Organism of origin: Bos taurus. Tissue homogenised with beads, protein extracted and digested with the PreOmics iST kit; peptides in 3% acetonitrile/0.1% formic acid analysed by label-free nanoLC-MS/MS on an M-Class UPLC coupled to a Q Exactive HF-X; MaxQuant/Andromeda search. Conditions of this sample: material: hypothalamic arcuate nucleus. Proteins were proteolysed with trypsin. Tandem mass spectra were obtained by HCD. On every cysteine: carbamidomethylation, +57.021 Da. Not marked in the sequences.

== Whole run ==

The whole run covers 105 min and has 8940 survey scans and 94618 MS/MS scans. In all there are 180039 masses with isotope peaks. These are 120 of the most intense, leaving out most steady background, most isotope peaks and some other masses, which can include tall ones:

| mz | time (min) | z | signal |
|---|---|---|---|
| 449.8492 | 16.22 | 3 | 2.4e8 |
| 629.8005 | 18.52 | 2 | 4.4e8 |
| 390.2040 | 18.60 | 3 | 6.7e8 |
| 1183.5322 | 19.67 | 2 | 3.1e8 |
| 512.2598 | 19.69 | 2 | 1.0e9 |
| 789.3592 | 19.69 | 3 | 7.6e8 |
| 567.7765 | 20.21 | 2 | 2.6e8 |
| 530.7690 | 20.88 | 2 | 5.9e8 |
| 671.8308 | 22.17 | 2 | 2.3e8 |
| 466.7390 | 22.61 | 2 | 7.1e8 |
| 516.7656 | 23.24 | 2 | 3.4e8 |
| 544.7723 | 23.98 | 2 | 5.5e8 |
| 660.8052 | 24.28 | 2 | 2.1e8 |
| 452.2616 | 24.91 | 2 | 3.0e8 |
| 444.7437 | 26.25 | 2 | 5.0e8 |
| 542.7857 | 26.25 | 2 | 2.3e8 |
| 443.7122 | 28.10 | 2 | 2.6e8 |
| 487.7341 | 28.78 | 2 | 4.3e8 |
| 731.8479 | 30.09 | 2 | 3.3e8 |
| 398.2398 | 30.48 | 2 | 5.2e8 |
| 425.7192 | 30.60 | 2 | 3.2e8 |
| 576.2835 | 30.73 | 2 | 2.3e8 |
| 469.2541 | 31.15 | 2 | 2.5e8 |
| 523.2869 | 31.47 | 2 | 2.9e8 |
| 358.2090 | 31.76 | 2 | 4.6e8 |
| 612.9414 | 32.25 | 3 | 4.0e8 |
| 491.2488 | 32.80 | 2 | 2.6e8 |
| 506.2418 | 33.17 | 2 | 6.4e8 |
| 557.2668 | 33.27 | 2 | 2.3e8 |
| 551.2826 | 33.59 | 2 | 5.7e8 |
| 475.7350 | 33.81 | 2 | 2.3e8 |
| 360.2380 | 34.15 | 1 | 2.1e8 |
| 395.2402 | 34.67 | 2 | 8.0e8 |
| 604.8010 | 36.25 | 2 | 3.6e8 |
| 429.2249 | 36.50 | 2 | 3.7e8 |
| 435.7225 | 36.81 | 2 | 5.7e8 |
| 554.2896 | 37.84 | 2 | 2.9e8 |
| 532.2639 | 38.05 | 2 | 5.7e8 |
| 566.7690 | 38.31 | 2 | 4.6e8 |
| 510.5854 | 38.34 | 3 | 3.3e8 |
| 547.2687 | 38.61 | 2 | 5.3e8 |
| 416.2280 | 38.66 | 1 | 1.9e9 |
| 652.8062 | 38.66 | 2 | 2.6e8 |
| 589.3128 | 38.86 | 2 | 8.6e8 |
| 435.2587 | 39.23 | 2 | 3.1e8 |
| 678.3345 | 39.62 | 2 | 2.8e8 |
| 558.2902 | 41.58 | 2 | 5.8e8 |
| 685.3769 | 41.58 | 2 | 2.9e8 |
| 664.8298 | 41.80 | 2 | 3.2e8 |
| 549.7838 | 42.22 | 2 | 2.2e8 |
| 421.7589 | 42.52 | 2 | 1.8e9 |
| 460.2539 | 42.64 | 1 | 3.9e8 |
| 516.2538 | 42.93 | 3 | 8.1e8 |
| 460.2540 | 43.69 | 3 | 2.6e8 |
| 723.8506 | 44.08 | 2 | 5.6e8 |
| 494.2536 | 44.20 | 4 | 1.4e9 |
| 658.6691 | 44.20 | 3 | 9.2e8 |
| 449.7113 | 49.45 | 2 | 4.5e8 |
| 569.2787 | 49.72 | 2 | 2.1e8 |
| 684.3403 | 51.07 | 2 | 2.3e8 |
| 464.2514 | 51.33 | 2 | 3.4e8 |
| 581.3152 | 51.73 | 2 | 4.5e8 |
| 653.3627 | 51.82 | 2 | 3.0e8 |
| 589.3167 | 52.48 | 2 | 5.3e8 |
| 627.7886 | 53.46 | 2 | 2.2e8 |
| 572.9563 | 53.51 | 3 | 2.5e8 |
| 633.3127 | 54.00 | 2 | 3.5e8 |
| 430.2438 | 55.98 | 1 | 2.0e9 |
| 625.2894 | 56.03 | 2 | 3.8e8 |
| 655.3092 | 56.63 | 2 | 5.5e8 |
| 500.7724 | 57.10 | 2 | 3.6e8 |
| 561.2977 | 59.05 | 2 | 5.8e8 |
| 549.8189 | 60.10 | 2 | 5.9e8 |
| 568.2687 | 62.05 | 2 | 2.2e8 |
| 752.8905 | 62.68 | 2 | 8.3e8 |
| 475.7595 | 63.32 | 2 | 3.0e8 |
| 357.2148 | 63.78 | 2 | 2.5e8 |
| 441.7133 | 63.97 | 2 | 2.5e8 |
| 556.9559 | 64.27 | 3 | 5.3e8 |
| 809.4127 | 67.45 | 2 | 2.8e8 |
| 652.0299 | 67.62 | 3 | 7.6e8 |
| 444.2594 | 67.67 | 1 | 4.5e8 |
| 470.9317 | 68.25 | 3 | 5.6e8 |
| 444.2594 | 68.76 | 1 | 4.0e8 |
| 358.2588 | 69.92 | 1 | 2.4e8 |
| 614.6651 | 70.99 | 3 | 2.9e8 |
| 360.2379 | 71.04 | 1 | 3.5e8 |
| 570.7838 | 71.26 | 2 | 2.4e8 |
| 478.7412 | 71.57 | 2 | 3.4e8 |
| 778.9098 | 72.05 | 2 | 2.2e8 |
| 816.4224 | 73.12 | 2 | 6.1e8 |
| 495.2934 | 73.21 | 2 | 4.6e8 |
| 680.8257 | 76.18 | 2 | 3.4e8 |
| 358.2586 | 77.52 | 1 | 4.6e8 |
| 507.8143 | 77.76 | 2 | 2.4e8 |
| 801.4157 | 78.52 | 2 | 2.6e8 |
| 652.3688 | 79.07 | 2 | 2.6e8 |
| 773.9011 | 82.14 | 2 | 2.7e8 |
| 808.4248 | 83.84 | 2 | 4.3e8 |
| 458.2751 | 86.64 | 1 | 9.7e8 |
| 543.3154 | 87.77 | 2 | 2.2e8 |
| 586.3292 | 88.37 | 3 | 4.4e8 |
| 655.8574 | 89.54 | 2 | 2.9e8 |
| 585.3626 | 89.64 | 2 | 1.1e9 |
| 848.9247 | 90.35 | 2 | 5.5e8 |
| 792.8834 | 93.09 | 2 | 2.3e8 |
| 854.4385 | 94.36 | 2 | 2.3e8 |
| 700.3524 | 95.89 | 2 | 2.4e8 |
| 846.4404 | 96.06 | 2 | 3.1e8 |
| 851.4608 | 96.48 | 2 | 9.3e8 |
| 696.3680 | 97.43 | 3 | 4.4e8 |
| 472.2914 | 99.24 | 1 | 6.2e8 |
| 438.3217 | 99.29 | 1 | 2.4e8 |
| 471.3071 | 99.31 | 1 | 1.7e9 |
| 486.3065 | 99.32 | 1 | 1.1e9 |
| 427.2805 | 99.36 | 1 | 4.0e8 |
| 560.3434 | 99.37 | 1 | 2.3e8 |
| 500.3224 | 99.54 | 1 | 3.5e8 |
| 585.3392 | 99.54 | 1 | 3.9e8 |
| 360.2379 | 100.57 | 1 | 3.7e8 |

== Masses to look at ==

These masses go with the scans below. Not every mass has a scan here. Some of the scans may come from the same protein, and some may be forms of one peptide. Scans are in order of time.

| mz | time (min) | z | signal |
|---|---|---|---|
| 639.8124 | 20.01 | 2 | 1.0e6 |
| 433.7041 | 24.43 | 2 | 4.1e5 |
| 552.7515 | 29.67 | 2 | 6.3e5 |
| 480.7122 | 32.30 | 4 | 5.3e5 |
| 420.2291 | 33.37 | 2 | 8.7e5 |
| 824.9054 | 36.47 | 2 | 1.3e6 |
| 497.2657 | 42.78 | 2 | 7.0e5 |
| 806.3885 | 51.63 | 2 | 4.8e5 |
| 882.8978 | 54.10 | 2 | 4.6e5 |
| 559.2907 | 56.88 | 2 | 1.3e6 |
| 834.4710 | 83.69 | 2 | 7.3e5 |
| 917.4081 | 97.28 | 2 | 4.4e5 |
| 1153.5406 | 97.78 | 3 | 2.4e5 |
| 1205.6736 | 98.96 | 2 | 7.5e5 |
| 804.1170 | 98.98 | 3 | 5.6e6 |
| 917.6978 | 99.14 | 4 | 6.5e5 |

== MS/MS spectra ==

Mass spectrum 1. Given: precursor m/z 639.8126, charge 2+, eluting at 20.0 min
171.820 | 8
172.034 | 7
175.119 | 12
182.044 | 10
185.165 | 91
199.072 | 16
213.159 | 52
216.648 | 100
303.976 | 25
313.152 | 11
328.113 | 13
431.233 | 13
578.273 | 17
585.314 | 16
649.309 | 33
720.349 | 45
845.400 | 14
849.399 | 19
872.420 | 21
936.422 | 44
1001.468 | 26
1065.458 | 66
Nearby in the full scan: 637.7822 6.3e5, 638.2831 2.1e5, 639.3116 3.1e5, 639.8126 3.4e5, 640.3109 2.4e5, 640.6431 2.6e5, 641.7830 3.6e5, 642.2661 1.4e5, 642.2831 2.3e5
Likeliest peptide: LVESEAAM(ox)QQR with an M+1 precursor
P(correct): 99%
From: Protein phosphatase 1 regulatory subunit 9A (PPP1R9A, A0A3Q1LTT3)
Fragment matches: y1 (175.119); y3 (431.233); y4 (578.273); y5 (649.309); y6 (720.349); y7 (849.399); y8 (936.422); y9 (1065.458); b2 (213.159); y5-CH4SO (585.314); y8-CH4SO (872.420); y9-CH4SO (1001.468); a2 (185.165)

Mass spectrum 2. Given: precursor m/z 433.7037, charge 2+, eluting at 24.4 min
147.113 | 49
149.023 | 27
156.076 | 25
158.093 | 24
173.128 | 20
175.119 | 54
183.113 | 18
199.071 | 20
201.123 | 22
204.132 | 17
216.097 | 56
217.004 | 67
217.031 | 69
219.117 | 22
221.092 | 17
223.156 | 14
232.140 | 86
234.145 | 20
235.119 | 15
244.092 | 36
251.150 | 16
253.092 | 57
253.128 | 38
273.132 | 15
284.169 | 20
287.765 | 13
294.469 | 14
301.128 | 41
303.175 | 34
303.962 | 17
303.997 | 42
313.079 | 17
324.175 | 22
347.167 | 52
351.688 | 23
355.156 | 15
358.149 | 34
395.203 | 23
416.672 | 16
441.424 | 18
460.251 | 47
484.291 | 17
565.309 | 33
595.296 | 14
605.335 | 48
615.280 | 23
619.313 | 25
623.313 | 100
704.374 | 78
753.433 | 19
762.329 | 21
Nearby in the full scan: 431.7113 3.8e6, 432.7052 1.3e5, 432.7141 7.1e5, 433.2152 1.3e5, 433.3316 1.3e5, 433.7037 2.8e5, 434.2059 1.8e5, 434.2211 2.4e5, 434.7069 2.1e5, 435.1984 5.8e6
Likeliest peptide: NEYLDGR
P(correct): 99%
From: Plasminogen (PLG, P06868)
Fragment matches: y1 (175.119); y2 (232.140); y3 (347.167); y4 (460.251); y5 (623.313); b2 (244.092); y1-NH3 (158.093); a2 (216.097)

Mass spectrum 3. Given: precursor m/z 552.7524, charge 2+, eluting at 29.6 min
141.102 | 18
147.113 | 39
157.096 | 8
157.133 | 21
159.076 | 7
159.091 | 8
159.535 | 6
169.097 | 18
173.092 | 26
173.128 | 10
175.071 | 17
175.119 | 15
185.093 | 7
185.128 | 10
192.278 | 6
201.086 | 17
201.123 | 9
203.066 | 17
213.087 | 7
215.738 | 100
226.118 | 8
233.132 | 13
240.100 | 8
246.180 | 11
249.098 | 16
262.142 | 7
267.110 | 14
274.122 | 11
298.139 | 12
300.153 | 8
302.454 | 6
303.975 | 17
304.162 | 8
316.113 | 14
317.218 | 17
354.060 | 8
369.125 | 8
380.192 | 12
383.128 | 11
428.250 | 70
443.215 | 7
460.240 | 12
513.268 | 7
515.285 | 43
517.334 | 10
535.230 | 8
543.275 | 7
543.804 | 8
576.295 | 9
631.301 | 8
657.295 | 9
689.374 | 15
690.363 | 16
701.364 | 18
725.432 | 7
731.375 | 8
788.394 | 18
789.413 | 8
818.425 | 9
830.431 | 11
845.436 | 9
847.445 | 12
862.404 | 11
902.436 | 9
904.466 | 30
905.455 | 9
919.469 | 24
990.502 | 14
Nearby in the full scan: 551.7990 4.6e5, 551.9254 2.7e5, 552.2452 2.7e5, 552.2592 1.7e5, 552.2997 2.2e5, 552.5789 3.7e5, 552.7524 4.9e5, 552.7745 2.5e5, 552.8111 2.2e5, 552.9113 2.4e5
Likeliest peptide: DSNSWSPPSK
P(correct): 99%
From: Protein phosphatase 1 regulatory subunit 9A (PPP1R9A, A0A3Q1LTT3)
Fragment matches: y1 (147.113); y4 (428.250); y5 (515.285); y6 (701.364); y7 (788.394); y8 (902.436); b2 (203.066); a2 (175.071); W immonium (159.091)

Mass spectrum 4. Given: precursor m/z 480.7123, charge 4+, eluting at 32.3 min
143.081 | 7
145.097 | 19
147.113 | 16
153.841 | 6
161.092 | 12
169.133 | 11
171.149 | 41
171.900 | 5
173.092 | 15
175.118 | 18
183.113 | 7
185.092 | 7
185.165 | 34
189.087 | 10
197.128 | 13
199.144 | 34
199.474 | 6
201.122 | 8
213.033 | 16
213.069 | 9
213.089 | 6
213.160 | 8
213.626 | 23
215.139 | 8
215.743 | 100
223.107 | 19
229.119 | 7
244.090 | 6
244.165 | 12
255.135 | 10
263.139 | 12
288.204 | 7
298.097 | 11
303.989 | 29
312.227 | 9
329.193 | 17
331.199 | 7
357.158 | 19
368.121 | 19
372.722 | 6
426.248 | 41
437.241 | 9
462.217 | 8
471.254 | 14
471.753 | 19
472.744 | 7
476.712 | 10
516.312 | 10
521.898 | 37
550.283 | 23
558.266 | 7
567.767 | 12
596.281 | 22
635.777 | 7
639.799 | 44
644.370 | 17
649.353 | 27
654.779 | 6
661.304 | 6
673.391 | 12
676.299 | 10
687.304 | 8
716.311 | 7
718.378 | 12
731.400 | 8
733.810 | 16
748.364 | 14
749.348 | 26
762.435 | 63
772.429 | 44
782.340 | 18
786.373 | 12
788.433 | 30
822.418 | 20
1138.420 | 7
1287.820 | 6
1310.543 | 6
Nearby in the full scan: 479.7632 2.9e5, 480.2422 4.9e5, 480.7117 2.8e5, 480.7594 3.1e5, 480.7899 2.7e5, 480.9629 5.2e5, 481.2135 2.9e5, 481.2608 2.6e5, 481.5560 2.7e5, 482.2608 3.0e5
Likeliest peptide: CPVPDESFHCQHPPGR
P(correct): 90%
From: Cysteine protease ATG4B (ATG4B, Q6PZ03)
Fragment matches: y1 (175.118); y3 (329.193); y4 (426.248); y4²⁺ (213.626); y11²⁺ (676.299); y12²⁺ (733.810); y13²⁺ (782.340); y13³⁺ (521.898); b3 (357.158)

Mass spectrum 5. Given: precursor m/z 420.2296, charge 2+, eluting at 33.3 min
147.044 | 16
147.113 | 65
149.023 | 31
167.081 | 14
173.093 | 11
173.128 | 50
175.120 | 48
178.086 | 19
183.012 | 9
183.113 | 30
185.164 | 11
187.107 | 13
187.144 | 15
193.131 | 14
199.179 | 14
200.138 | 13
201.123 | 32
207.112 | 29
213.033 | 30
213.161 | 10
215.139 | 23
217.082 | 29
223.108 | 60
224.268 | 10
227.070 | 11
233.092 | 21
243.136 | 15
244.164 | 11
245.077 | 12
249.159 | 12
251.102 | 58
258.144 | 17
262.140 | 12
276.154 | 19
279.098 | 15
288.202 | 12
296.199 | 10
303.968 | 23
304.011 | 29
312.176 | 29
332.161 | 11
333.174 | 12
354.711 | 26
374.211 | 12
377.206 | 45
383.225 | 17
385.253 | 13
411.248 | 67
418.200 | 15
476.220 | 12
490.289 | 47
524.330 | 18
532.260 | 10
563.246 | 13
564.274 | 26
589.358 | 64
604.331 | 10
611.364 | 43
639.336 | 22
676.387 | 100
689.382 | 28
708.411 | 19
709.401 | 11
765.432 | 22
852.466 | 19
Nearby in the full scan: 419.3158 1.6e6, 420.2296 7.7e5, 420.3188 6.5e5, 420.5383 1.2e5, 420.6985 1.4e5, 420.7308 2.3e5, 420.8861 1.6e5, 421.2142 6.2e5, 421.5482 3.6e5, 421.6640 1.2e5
Likeliest peptide: YSVLTEK
P(correct): 99%
From: Cysteine protease ATG4B (ATG4B, Q6PZ03)
Fragment matches: y1 (147.113); y2 (276.154); y3 (377.206); y4 (490.289); y5 (589.358); y6 (676.387); b2 (251.102); y2-H2O (258.144); b2-H2O (233.092); b3-H2O (332.161); a2 (223.108)

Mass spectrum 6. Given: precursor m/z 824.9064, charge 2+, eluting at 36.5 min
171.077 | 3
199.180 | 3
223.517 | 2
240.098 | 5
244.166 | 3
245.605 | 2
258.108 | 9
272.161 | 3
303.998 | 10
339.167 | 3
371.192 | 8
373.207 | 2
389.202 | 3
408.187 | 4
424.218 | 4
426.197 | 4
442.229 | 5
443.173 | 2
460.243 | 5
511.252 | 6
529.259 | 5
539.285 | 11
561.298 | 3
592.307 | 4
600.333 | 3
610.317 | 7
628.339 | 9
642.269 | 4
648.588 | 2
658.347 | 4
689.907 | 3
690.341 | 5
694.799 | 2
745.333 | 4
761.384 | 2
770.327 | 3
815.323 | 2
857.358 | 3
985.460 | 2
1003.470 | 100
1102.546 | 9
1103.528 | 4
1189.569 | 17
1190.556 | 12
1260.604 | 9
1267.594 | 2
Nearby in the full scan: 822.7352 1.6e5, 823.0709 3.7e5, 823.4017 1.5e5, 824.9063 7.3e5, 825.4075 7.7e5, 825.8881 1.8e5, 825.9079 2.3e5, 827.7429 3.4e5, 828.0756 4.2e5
Likeliest peptide: STSLASVPSEEAQQSK
P(correct): 90%
From: Protein phosphatase 1 regulatory subunit 9A (PPP1R9A, A0A3Q1LTT3)
Fragment matches: y5 (561.298); y6 (690.341); y9 (1003.470); y10 (1102.546); y11 (1189.569); y12 (1260.604); b4 (389.202); b5 (460.243); y9-H2O (985.460); b2-H2O (171.077); b3-H2O (258.108); b4-H2O (371.192); b5-H2O (442.229); b6-H2O (529.259); int SLA (272.161); int TSLA (373.207); int PSEEAQ (642.269)

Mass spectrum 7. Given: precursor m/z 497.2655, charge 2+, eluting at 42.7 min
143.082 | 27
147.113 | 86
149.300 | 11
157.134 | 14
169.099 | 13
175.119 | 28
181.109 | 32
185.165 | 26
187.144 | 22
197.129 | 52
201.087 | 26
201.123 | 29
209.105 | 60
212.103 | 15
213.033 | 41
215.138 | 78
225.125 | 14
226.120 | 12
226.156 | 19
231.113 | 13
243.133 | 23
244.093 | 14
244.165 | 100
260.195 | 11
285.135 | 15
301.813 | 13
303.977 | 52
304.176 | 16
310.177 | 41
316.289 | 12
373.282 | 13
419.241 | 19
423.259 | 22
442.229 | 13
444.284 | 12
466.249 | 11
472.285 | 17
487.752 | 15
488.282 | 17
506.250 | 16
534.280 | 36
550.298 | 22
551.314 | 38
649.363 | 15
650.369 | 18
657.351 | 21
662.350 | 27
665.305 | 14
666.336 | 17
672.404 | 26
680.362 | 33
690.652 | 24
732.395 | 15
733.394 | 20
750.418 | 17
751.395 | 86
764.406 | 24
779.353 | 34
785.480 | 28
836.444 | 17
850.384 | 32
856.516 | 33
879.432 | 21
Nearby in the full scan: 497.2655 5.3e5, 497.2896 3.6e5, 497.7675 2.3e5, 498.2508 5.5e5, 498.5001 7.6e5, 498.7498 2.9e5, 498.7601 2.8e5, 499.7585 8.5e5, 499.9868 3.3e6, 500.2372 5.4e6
Likeliest peptide: ELAEQLYK
P(correct): 99%
From: SET binding factor 1 (SBF1, A0A3Q1M4Y7)
Fragment matches: y1 (147.113); y2 (310.177); y3 (423.259); y4 (551.314); y5 (680.362); y6 (751.395); b2 (243.133); y5-H2O (662.350); y6-H2O (733.394); b2-H2O (225.125); b6-H2O (666.336); a2 (215.138); int LAEQ (442.229)
Probably mixed in: HALLDVTPK, 2+, precursor 497.29. Ions: b2 (209.105); y2 (244.165); y4 (444.284); b5 (550.298); b6 (649.363); b7 (750.418); y7 (785.480); y8 (856.516)

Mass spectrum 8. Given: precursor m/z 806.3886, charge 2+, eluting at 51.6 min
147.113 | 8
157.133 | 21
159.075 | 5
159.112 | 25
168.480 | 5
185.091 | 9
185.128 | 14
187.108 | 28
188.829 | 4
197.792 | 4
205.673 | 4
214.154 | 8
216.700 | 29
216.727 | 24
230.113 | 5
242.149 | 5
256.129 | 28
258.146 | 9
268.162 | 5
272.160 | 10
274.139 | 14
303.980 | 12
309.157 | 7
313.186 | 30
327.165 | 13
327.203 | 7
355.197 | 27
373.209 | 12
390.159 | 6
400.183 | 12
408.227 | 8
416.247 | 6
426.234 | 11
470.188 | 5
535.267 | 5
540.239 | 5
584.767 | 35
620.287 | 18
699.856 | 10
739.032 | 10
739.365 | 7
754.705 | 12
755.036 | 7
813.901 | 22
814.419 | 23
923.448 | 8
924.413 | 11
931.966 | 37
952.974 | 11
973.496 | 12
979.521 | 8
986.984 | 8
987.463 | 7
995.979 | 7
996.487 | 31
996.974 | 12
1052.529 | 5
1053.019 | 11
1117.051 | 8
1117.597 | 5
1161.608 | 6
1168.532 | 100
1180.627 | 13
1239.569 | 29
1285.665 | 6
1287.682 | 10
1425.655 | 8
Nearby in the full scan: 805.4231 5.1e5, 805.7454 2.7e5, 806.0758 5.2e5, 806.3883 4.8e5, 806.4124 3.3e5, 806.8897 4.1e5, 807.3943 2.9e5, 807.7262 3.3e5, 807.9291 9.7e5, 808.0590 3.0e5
Likeliest peptide: SVSVAPFTCQTSEAK
P(correct): 99%
From: Nuclear pore complex protein Nup153 (NUP153, A0A3Q1MAS6)
Fragment matches: y1 (147.113); y5 (535.267); y8 (924.413); y10 (1168.532); y10²⁺ (584.767); y11 (1239.569); y11²⁺ (620.287); y13 (1425.655); b2 (187.108); b3 (274.139); b4 (373.209); b3-H2O (256.129); b4-H2O (355.197); b5-H2O (426.234); a2 (159.112); int SVA (258.146)

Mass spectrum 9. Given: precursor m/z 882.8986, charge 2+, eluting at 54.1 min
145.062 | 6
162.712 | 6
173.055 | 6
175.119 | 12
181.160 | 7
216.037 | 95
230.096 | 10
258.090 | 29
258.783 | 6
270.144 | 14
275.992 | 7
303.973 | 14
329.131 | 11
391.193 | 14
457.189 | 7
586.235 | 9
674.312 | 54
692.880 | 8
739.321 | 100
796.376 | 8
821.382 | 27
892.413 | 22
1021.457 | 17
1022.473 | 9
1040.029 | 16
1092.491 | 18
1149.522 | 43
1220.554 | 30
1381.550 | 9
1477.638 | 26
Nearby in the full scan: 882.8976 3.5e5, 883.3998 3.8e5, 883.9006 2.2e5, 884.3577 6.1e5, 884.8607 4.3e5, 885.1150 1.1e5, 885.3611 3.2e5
Likeliest peptide: SSLPCAGAEAFPADSER
P(correct): 99%
From: Cysteine protease ATG4B (ATG4B, Q6PZ03)
Fragment matches: y1 (175.119); y3 (391.193); y6 (674.312); y7 (821.382); y8 (892.413); y9 (1021.457); y10 (1092.491); y11 (1149.522); y12 (1220.554); y14 (1477.638); y14²⁺ (739.321); b3-H2O (270.144); int PC-CO (230.096); int PC (258.090); int PCAGA (457.189)

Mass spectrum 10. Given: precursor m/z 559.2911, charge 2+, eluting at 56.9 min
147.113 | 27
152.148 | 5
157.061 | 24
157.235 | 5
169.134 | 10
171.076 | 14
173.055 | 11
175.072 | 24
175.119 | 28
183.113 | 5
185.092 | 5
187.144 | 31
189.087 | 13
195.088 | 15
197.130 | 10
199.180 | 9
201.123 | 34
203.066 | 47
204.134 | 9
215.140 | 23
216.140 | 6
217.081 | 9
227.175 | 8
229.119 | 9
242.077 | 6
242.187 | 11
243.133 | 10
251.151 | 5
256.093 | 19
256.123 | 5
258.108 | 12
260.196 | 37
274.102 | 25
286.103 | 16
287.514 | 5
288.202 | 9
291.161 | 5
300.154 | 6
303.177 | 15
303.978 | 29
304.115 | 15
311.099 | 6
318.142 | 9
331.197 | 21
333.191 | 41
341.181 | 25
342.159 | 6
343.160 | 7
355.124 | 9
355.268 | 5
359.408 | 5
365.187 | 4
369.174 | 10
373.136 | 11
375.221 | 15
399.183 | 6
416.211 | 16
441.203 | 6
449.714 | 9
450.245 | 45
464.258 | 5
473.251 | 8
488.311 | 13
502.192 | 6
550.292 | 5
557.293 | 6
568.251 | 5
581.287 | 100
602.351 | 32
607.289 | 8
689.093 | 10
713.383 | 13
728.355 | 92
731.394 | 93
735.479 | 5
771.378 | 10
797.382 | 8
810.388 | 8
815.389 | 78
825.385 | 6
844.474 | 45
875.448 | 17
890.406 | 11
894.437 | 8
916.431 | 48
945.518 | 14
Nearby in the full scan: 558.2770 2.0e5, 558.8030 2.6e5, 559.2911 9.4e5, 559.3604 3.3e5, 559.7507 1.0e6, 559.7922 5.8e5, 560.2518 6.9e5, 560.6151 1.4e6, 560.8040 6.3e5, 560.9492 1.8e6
Likeliest peptide: GDTLENLDIK
P(correct): 99%
From: Protein phosphatase 1 regulatory subunit 9A (PPP1R9A, A0A3Q1LTT3)
Fragment matches: y1 (147.113); y2 (260.196); y3 (375.221); y4 (488.311); y5 (602.351); y6 (731.394); y7 (844.474); y8 (945.518); b2 (173.055); b3 (274.102); y2-H2O (242.187); y6-H2O (713.383); y8-H2O²⁺ (464.258); b3-H2O (256.093); b4-H2O (369.174); precursor-H2O²⁺ (550.292); int NLD (343.160)

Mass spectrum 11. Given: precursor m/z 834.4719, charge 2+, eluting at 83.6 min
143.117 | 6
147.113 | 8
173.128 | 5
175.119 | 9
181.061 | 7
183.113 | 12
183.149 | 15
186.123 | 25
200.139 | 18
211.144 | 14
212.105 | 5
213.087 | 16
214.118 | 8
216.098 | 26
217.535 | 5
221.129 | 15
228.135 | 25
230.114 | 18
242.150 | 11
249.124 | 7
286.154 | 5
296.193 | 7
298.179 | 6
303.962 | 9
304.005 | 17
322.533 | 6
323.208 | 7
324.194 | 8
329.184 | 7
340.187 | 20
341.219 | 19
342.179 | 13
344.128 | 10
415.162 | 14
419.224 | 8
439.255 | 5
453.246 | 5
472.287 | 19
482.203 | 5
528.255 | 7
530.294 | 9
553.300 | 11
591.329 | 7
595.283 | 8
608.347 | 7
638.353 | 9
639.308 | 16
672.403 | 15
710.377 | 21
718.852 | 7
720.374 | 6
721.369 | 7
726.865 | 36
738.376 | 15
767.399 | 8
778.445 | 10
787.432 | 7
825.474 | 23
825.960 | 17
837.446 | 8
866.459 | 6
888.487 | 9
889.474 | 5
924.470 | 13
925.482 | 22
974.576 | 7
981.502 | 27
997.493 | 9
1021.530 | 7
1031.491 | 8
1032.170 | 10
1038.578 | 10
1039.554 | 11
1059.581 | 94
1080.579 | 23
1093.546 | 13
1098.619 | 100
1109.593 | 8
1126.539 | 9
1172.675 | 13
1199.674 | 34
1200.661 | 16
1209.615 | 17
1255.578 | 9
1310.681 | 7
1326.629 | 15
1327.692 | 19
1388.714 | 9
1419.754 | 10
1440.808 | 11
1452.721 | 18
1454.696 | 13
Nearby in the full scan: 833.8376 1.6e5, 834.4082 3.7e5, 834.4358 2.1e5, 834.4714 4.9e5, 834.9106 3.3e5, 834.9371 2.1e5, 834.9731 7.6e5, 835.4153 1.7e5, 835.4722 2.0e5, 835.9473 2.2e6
Likeliest peptide: QVIQTPLTDSLPISR
P(correct): 99%
From: SET binding factor 1 (SBF1, A0A3Q1M4Y7)
Fragment matches: y1 (175.119); y4 (472.287); y6 (672.403); y7 (787.432); y8 (888.487); y10 (1098.619); y11 (1199.674); y13 (1440.808); b2 (228.135); b3 (341.219); y11-H2O²⁺ (591.329); b3-H2O (323.208); b3-NH3 (324.194); b5-NH3 (553.300); a2 (200.139); precursor-NH3²⁺ (825.960); int SLP (298.179)
Probably mixed in: TFPLEVGSVVGYSGQK, 2+, precursor 834.44. Ions: y1 (147.113); b2 (249.124); y4 (419.224); y6 (639.308); y7 (738.376); y8 (837.446); y10 (981.502); y12 (1209.615); y14 (1419.754)

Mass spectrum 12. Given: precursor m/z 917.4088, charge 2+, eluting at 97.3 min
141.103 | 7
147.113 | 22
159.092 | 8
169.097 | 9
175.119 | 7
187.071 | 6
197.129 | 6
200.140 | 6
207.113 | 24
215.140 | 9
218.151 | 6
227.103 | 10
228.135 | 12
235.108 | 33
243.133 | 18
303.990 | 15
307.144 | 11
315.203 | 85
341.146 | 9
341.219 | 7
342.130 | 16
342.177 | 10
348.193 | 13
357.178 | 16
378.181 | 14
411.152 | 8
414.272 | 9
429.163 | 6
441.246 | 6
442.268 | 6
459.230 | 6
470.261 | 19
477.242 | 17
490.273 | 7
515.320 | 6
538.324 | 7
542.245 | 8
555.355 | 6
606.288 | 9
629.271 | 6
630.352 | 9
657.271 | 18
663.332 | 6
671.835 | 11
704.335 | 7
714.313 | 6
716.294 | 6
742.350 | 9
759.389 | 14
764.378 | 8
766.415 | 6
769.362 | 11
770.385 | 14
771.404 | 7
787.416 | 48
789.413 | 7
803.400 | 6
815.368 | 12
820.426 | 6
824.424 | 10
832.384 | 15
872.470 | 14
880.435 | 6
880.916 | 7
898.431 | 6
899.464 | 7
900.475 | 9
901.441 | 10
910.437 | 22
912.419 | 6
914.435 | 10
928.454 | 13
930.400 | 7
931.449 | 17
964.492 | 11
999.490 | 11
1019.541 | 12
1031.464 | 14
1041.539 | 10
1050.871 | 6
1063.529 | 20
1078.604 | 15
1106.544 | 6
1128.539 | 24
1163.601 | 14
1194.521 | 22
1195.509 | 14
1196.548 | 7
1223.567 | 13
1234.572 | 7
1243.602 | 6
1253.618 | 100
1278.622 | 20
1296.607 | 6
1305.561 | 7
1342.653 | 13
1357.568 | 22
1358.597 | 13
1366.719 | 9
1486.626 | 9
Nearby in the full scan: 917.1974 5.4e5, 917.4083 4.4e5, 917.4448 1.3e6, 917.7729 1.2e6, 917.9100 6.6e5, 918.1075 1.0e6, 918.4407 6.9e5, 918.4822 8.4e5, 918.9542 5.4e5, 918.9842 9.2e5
Likeliest peptide: SFLEYYDFYEVACK
P(correct): 99%
From: Ubiquitin-conjugating enzyme E2 Z (UBE2Z, F1N1X8)
Fragment matches: y1 (147.113); y2 (307.144); y3 (378.181); y5 (606.288); y6 (769.362); y8 (1031.464); y9 (1194.521); y11 (1486.626); b2 (235.108); b3 (348.193); b4 (477.242); b10 (1357.568); y7-H2O (898.431); b4-H2O (459.230); a2 (207.113)

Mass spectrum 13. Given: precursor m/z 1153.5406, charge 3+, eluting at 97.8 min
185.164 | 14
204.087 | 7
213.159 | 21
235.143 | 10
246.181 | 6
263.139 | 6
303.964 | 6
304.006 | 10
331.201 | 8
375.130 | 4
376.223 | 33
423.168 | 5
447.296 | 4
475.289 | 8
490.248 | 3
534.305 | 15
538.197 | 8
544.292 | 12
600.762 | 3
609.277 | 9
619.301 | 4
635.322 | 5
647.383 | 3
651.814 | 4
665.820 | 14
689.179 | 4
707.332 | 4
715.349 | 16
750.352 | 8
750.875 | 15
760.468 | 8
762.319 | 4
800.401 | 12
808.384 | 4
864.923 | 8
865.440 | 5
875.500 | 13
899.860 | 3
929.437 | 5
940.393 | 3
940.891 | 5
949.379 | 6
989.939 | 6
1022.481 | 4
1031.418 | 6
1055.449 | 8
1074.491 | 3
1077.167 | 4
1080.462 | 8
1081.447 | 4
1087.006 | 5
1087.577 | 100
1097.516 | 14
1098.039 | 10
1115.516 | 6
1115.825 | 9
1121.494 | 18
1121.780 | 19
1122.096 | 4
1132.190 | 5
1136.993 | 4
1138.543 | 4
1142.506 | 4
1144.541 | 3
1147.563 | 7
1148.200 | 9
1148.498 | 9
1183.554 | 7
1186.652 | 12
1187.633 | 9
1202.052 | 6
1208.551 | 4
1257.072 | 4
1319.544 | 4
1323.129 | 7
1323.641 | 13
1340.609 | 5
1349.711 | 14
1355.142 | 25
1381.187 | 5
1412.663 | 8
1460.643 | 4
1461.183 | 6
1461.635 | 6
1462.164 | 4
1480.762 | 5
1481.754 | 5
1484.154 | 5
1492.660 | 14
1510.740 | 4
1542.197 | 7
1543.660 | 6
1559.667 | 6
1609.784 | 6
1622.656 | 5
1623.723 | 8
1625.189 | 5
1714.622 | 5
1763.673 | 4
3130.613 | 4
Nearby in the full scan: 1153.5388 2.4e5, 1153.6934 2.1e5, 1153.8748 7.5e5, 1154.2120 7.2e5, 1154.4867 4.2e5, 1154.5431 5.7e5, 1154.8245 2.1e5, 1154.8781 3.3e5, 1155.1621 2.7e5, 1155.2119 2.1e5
Likeliest peptide: LVYVCDPVM(ox)GDQRDGEGAMYVPDDLLPVYR
P(correct): 99%
From: Pyridoxal kinase (PDXK, Q0II59)
Fragment matches: y4 (534.305); y5 (647.383); y6 (760.468); y7 (875.500); y9 (1087.577); y9²⁺ (544.292); y10 (1186.652); y11 (1349.711); y12 (1480.762); y19²⁺ (1097.516); y21²⁺ (1183.554); y22²⁺ (1257.072); y24²⁺ (1355.142); y25²⁺ (1412.663); y26²⁺ (1492.660); y27²⁺ (1542.197); y28²⁺ (1623.723); b2 (213.159); b3 (376.223); b4 (475.289); b5 (635.322); b6 (750.352); b18²⁺ (989.939); b19²⁺ (1055.449); b20²⁺ (1136.993); y24-CH4SO²⁺ (1323.129); y26-NH3²⁺ (1484.154); a2 (185.164); a4 (447.296); int VY-CO (235.143); int VY (263.139); int VCD (375.130); int YVC (423.168); int YVCD (538.197); y24-CH4SO²⁺+i (1323.641); y12+i (1481.754)

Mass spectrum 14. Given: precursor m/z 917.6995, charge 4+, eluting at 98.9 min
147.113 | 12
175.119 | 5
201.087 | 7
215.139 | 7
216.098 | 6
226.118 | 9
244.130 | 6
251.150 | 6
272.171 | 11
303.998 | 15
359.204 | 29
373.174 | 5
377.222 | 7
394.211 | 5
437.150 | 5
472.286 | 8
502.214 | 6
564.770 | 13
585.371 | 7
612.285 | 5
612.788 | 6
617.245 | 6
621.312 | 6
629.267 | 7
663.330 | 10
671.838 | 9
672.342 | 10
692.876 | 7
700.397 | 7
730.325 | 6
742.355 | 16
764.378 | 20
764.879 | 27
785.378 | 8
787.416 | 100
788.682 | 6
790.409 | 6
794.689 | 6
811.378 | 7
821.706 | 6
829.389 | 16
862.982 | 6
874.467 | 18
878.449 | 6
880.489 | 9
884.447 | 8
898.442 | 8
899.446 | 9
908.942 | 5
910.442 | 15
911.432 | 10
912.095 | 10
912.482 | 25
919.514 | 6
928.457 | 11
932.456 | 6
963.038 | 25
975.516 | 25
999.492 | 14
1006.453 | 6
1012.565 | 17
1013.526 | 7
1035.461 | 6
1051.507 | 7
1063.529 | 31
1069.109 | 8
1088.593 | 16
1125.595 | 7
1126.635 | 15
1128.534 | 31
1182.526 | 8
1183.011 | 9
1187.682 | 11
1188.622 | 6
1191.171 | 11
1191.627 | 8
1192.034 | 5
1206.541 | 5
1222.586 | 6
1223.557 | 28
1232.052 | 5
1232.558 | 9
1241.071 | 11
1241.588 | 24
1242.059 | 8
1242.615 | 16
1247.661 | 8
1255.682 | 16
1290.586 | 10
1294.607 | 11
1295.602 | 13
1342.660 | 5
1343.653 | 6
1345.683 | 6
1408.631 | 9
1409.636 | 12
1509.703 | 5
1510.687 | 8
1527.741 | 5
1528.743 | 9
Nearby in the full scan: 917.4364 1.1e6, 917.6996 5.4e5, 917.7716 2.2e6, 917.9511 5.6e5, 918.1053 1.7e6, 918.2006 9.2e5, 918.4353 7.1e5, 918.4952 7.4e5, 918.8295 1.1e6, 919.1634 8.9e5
Likeliest peptide: IHTQEEALEVM(ox)DMLHSMGPDTVVITSSDLLSPR
P(correct): 40%
Next best: IHTQEEALEVMDMLHSM(ox)GPDTVVITSSDLLSPR [30%]; IHTQEEALEVMDM(ox)LHSMGPDTVVITSSDLLSPR [30%]
The site of the modification is ambiguous.
From: Pyridoxal kinase (PDXK, Q0II59)
Fragment matches (top candidate): y1 (175.119); y2 (272.171); y3 (359.204); y4 (472.286); y5 (585.371); y6 (700.397); y7 (787.416); y7²⁺ (394.211); y8 (874.467); y9 (975.516); y10 (1088.593); y11 (1187.682); y29³⁺ (1063.529); b2 (251.150); b9 (1051.507); b17²⁺ (1006.453); b21³⁺ (794.689); b22²⁺ (1241.071); b23²⁺ (1290.586); b24³⁺ (898.442); b21-H2O²⁺ (1182.526); b21-NH3²⁺ (1183.011); b22-H2O²⁺ (1232.052); b22-NH3²⁺ (1232.558)
Probably mixed in: AYHEQLSVAEITNACFEPANQMVK, 3+, precursor 917.43. Ions: y1 (147.113); y3 (377.222); b5 (629.267); b6 (742.355); b7 (829.389); b8 (928.457); b9 (999.492); b10 (1128.534); y10 (1223.557); b12 (1342.660); y12 (1408.631); b14 (1527.741)

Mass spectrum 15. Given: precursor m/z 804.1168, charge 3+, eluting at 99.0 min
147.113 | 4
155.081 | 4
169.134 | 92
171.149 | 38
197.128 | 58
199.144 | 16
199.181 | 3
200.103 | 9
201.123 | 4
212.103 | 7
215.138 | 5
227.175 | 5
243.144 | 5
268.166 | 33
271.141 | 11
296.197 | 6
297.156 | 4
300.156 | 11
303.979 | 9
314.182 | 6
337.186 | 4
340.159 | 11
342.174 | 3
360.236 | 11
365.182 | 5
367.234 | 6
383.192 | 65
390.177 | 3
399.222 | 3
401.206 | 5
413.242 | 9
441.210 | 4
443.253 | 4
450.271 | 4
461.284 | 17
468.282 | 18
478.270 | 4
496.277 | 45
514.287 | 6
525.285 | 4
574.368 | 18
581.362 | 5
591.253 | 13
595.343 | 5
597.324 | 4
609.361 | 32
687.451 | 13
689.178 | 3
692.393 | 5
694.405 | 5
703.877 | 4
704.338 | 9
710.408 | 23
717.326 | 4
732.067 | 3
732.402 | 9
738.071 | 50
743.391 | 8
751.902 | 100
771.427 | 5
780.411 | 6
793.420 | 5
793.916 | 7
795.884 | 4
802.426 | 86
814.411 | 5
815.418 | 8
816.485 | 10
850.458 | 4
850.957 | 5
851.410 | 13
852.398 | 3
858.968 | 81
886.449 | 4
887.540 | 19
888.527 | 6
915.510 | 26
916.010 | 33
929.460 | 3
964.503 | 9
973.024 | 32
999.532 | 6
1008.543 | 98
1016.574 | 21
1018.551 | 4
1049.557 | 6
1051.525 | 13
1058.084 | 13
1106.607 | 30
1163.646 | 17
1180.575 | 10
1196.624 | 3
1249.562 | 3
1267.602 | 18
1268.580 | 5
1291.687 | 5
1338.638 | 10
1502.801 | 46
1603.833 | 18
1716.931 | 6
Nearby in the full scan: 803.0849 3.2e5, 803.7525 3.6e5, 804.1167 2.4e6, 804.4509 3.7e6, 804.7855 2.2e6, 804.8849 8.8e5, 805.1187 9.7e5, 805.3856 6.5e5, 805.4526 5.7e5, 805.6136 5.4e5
Likeliest peptide: VVPVADIITPNQFEAELLTGRK
P(correct): 99%
From: Pyridoxal kinase (PDXK, Q0II59)
Fragment matches: y1 (147.113); y3 (360.236); y4 (461.284); y5 (574.368); y6 (687.451); y9 (1016.574); y10 (1163.646); y13 (1502.801); y13²⁺ (751.902); y14 (1603.833); y14²⁺ (802.426); y15 (1716.931); y15²⁺ (858.968); y16²⁺ (915.510); y17²⁺ (973.024); y18²⁺ (1008.543); y19²⁺ (1058.084); y20²⁺ (1106.607); y20³⁺ (738.071); b2 (199.144); b3 (296.197); y13-NH3²⁺ (743.391); y14-H2O²⁺ (793.420); y14-NH3²⁺ (793.916); y15-NH3²⁺ (850.458); y17-NH3²⁺ (964.503); y19-NH3²⁺ (1049.557); a2 (171.149); int VP-CO (169.134); int VP (197.128); int II-CO (199.181); int PN (212.103); int IT (215.138); int II (227.175); int PVA (268.166); int ADI (300.156); int PNQ (340.159); int VPVA (367.234); int PVAD (383.192); int VADI (399.222); int ADII (413.242); int TPNQ (441.210); int DIIT (443.253); int PVADI (496.277); int PVADII (609.361); y15-NH3²⁺+i (850.957); y16²⁺+i (916.010)
Probably mixed in: AGAAASESLFISNHAY, 2+, precursor 804.89. Ions: b3 (200.103); b4 (271.141); y3 (390.177); y5 (591.253); y6 (704.338); y7 (851.410); y9 (1051.525); y11 (1267.602); y12 (1338.638)

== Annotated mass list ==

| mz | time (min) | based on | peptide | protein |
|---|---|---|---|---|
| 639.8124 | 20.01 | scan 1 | LVESEAAM(ox)QQR with an M+1 precursor | PPP1R9A |
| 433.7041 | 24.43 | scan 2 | NEYLDGR | PLG |
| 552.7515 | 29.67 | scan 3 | DSNSWSPPSK | PPP1R9A |
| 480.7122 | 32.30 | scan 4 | CPVPDESFHCQHPPGR | ATG4B |
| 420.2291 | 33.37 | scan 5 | YSVLTEK | ATG4B |
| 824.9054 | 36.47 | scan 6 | STSLASVPSEEAQQSK | PPP1R9A |
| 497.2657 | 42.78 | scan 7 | ELAEQLYK | SBF1 |
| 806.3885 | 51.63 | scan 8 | SVSVAPFTCQTSEAK | NUP153 |
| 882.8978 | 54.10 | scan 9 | SSLPCAGAEAFPADSER | ATG4B |
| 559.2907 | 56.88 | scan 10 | GDTLENLDIK | PPP1R9A |
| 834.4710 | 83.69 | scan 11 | QVIQTPLTDSLPISR | SBF1 |
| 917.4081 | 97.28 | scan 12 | SFLEYYDFYEVACK | UBE2Z |
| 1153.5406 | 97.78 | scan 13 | LVYVCDPVM(ox)GDQRDGEGAMYVPDDLLPVYR | PDXK |
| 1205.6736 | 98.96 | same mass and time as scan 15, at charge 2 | VVPVADIITPNQFEAELLTGRK | PDXK |
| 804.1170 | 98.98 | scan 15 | VVPVADIITPNQFEAELLTGRK | PDXK |
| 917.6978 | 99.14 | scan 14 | IHTQEEALEVM(ox)DMLHSMGPDTVVITSSDLLSPR (site uncertain) | PDXK |

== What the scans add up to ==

- Scans 1, 3, 6 and 10: 4 peptides of Protein phosphatase 1 regulatory subunit 9A (PPP1R9A, A0A3Q1LTT3). These scans cover residues 254-263, 286-301, 351-361 and 869-878 of its 1334 residues.
- Scans 4, 5 and 9: 3 peptides of Cysteine protease ATG4B (ATG4B, Q6PZ03). These scans cover residues 33-39, 185-201 and 292-307 of its 393 residues.
- Scans 7 and 11: 2 peptides of SET binding factor 1 (SBF1, A0A3Q1M4Y7). These scans cover residues 194-208 and 469-476 of its 1889 residues.
- Scans 13, 14 and 15: 3 peptides of Pyridoxal kinase (PDXK, Q0II59). These scans cover residues 108-137 and 140-194 of its 312 residues.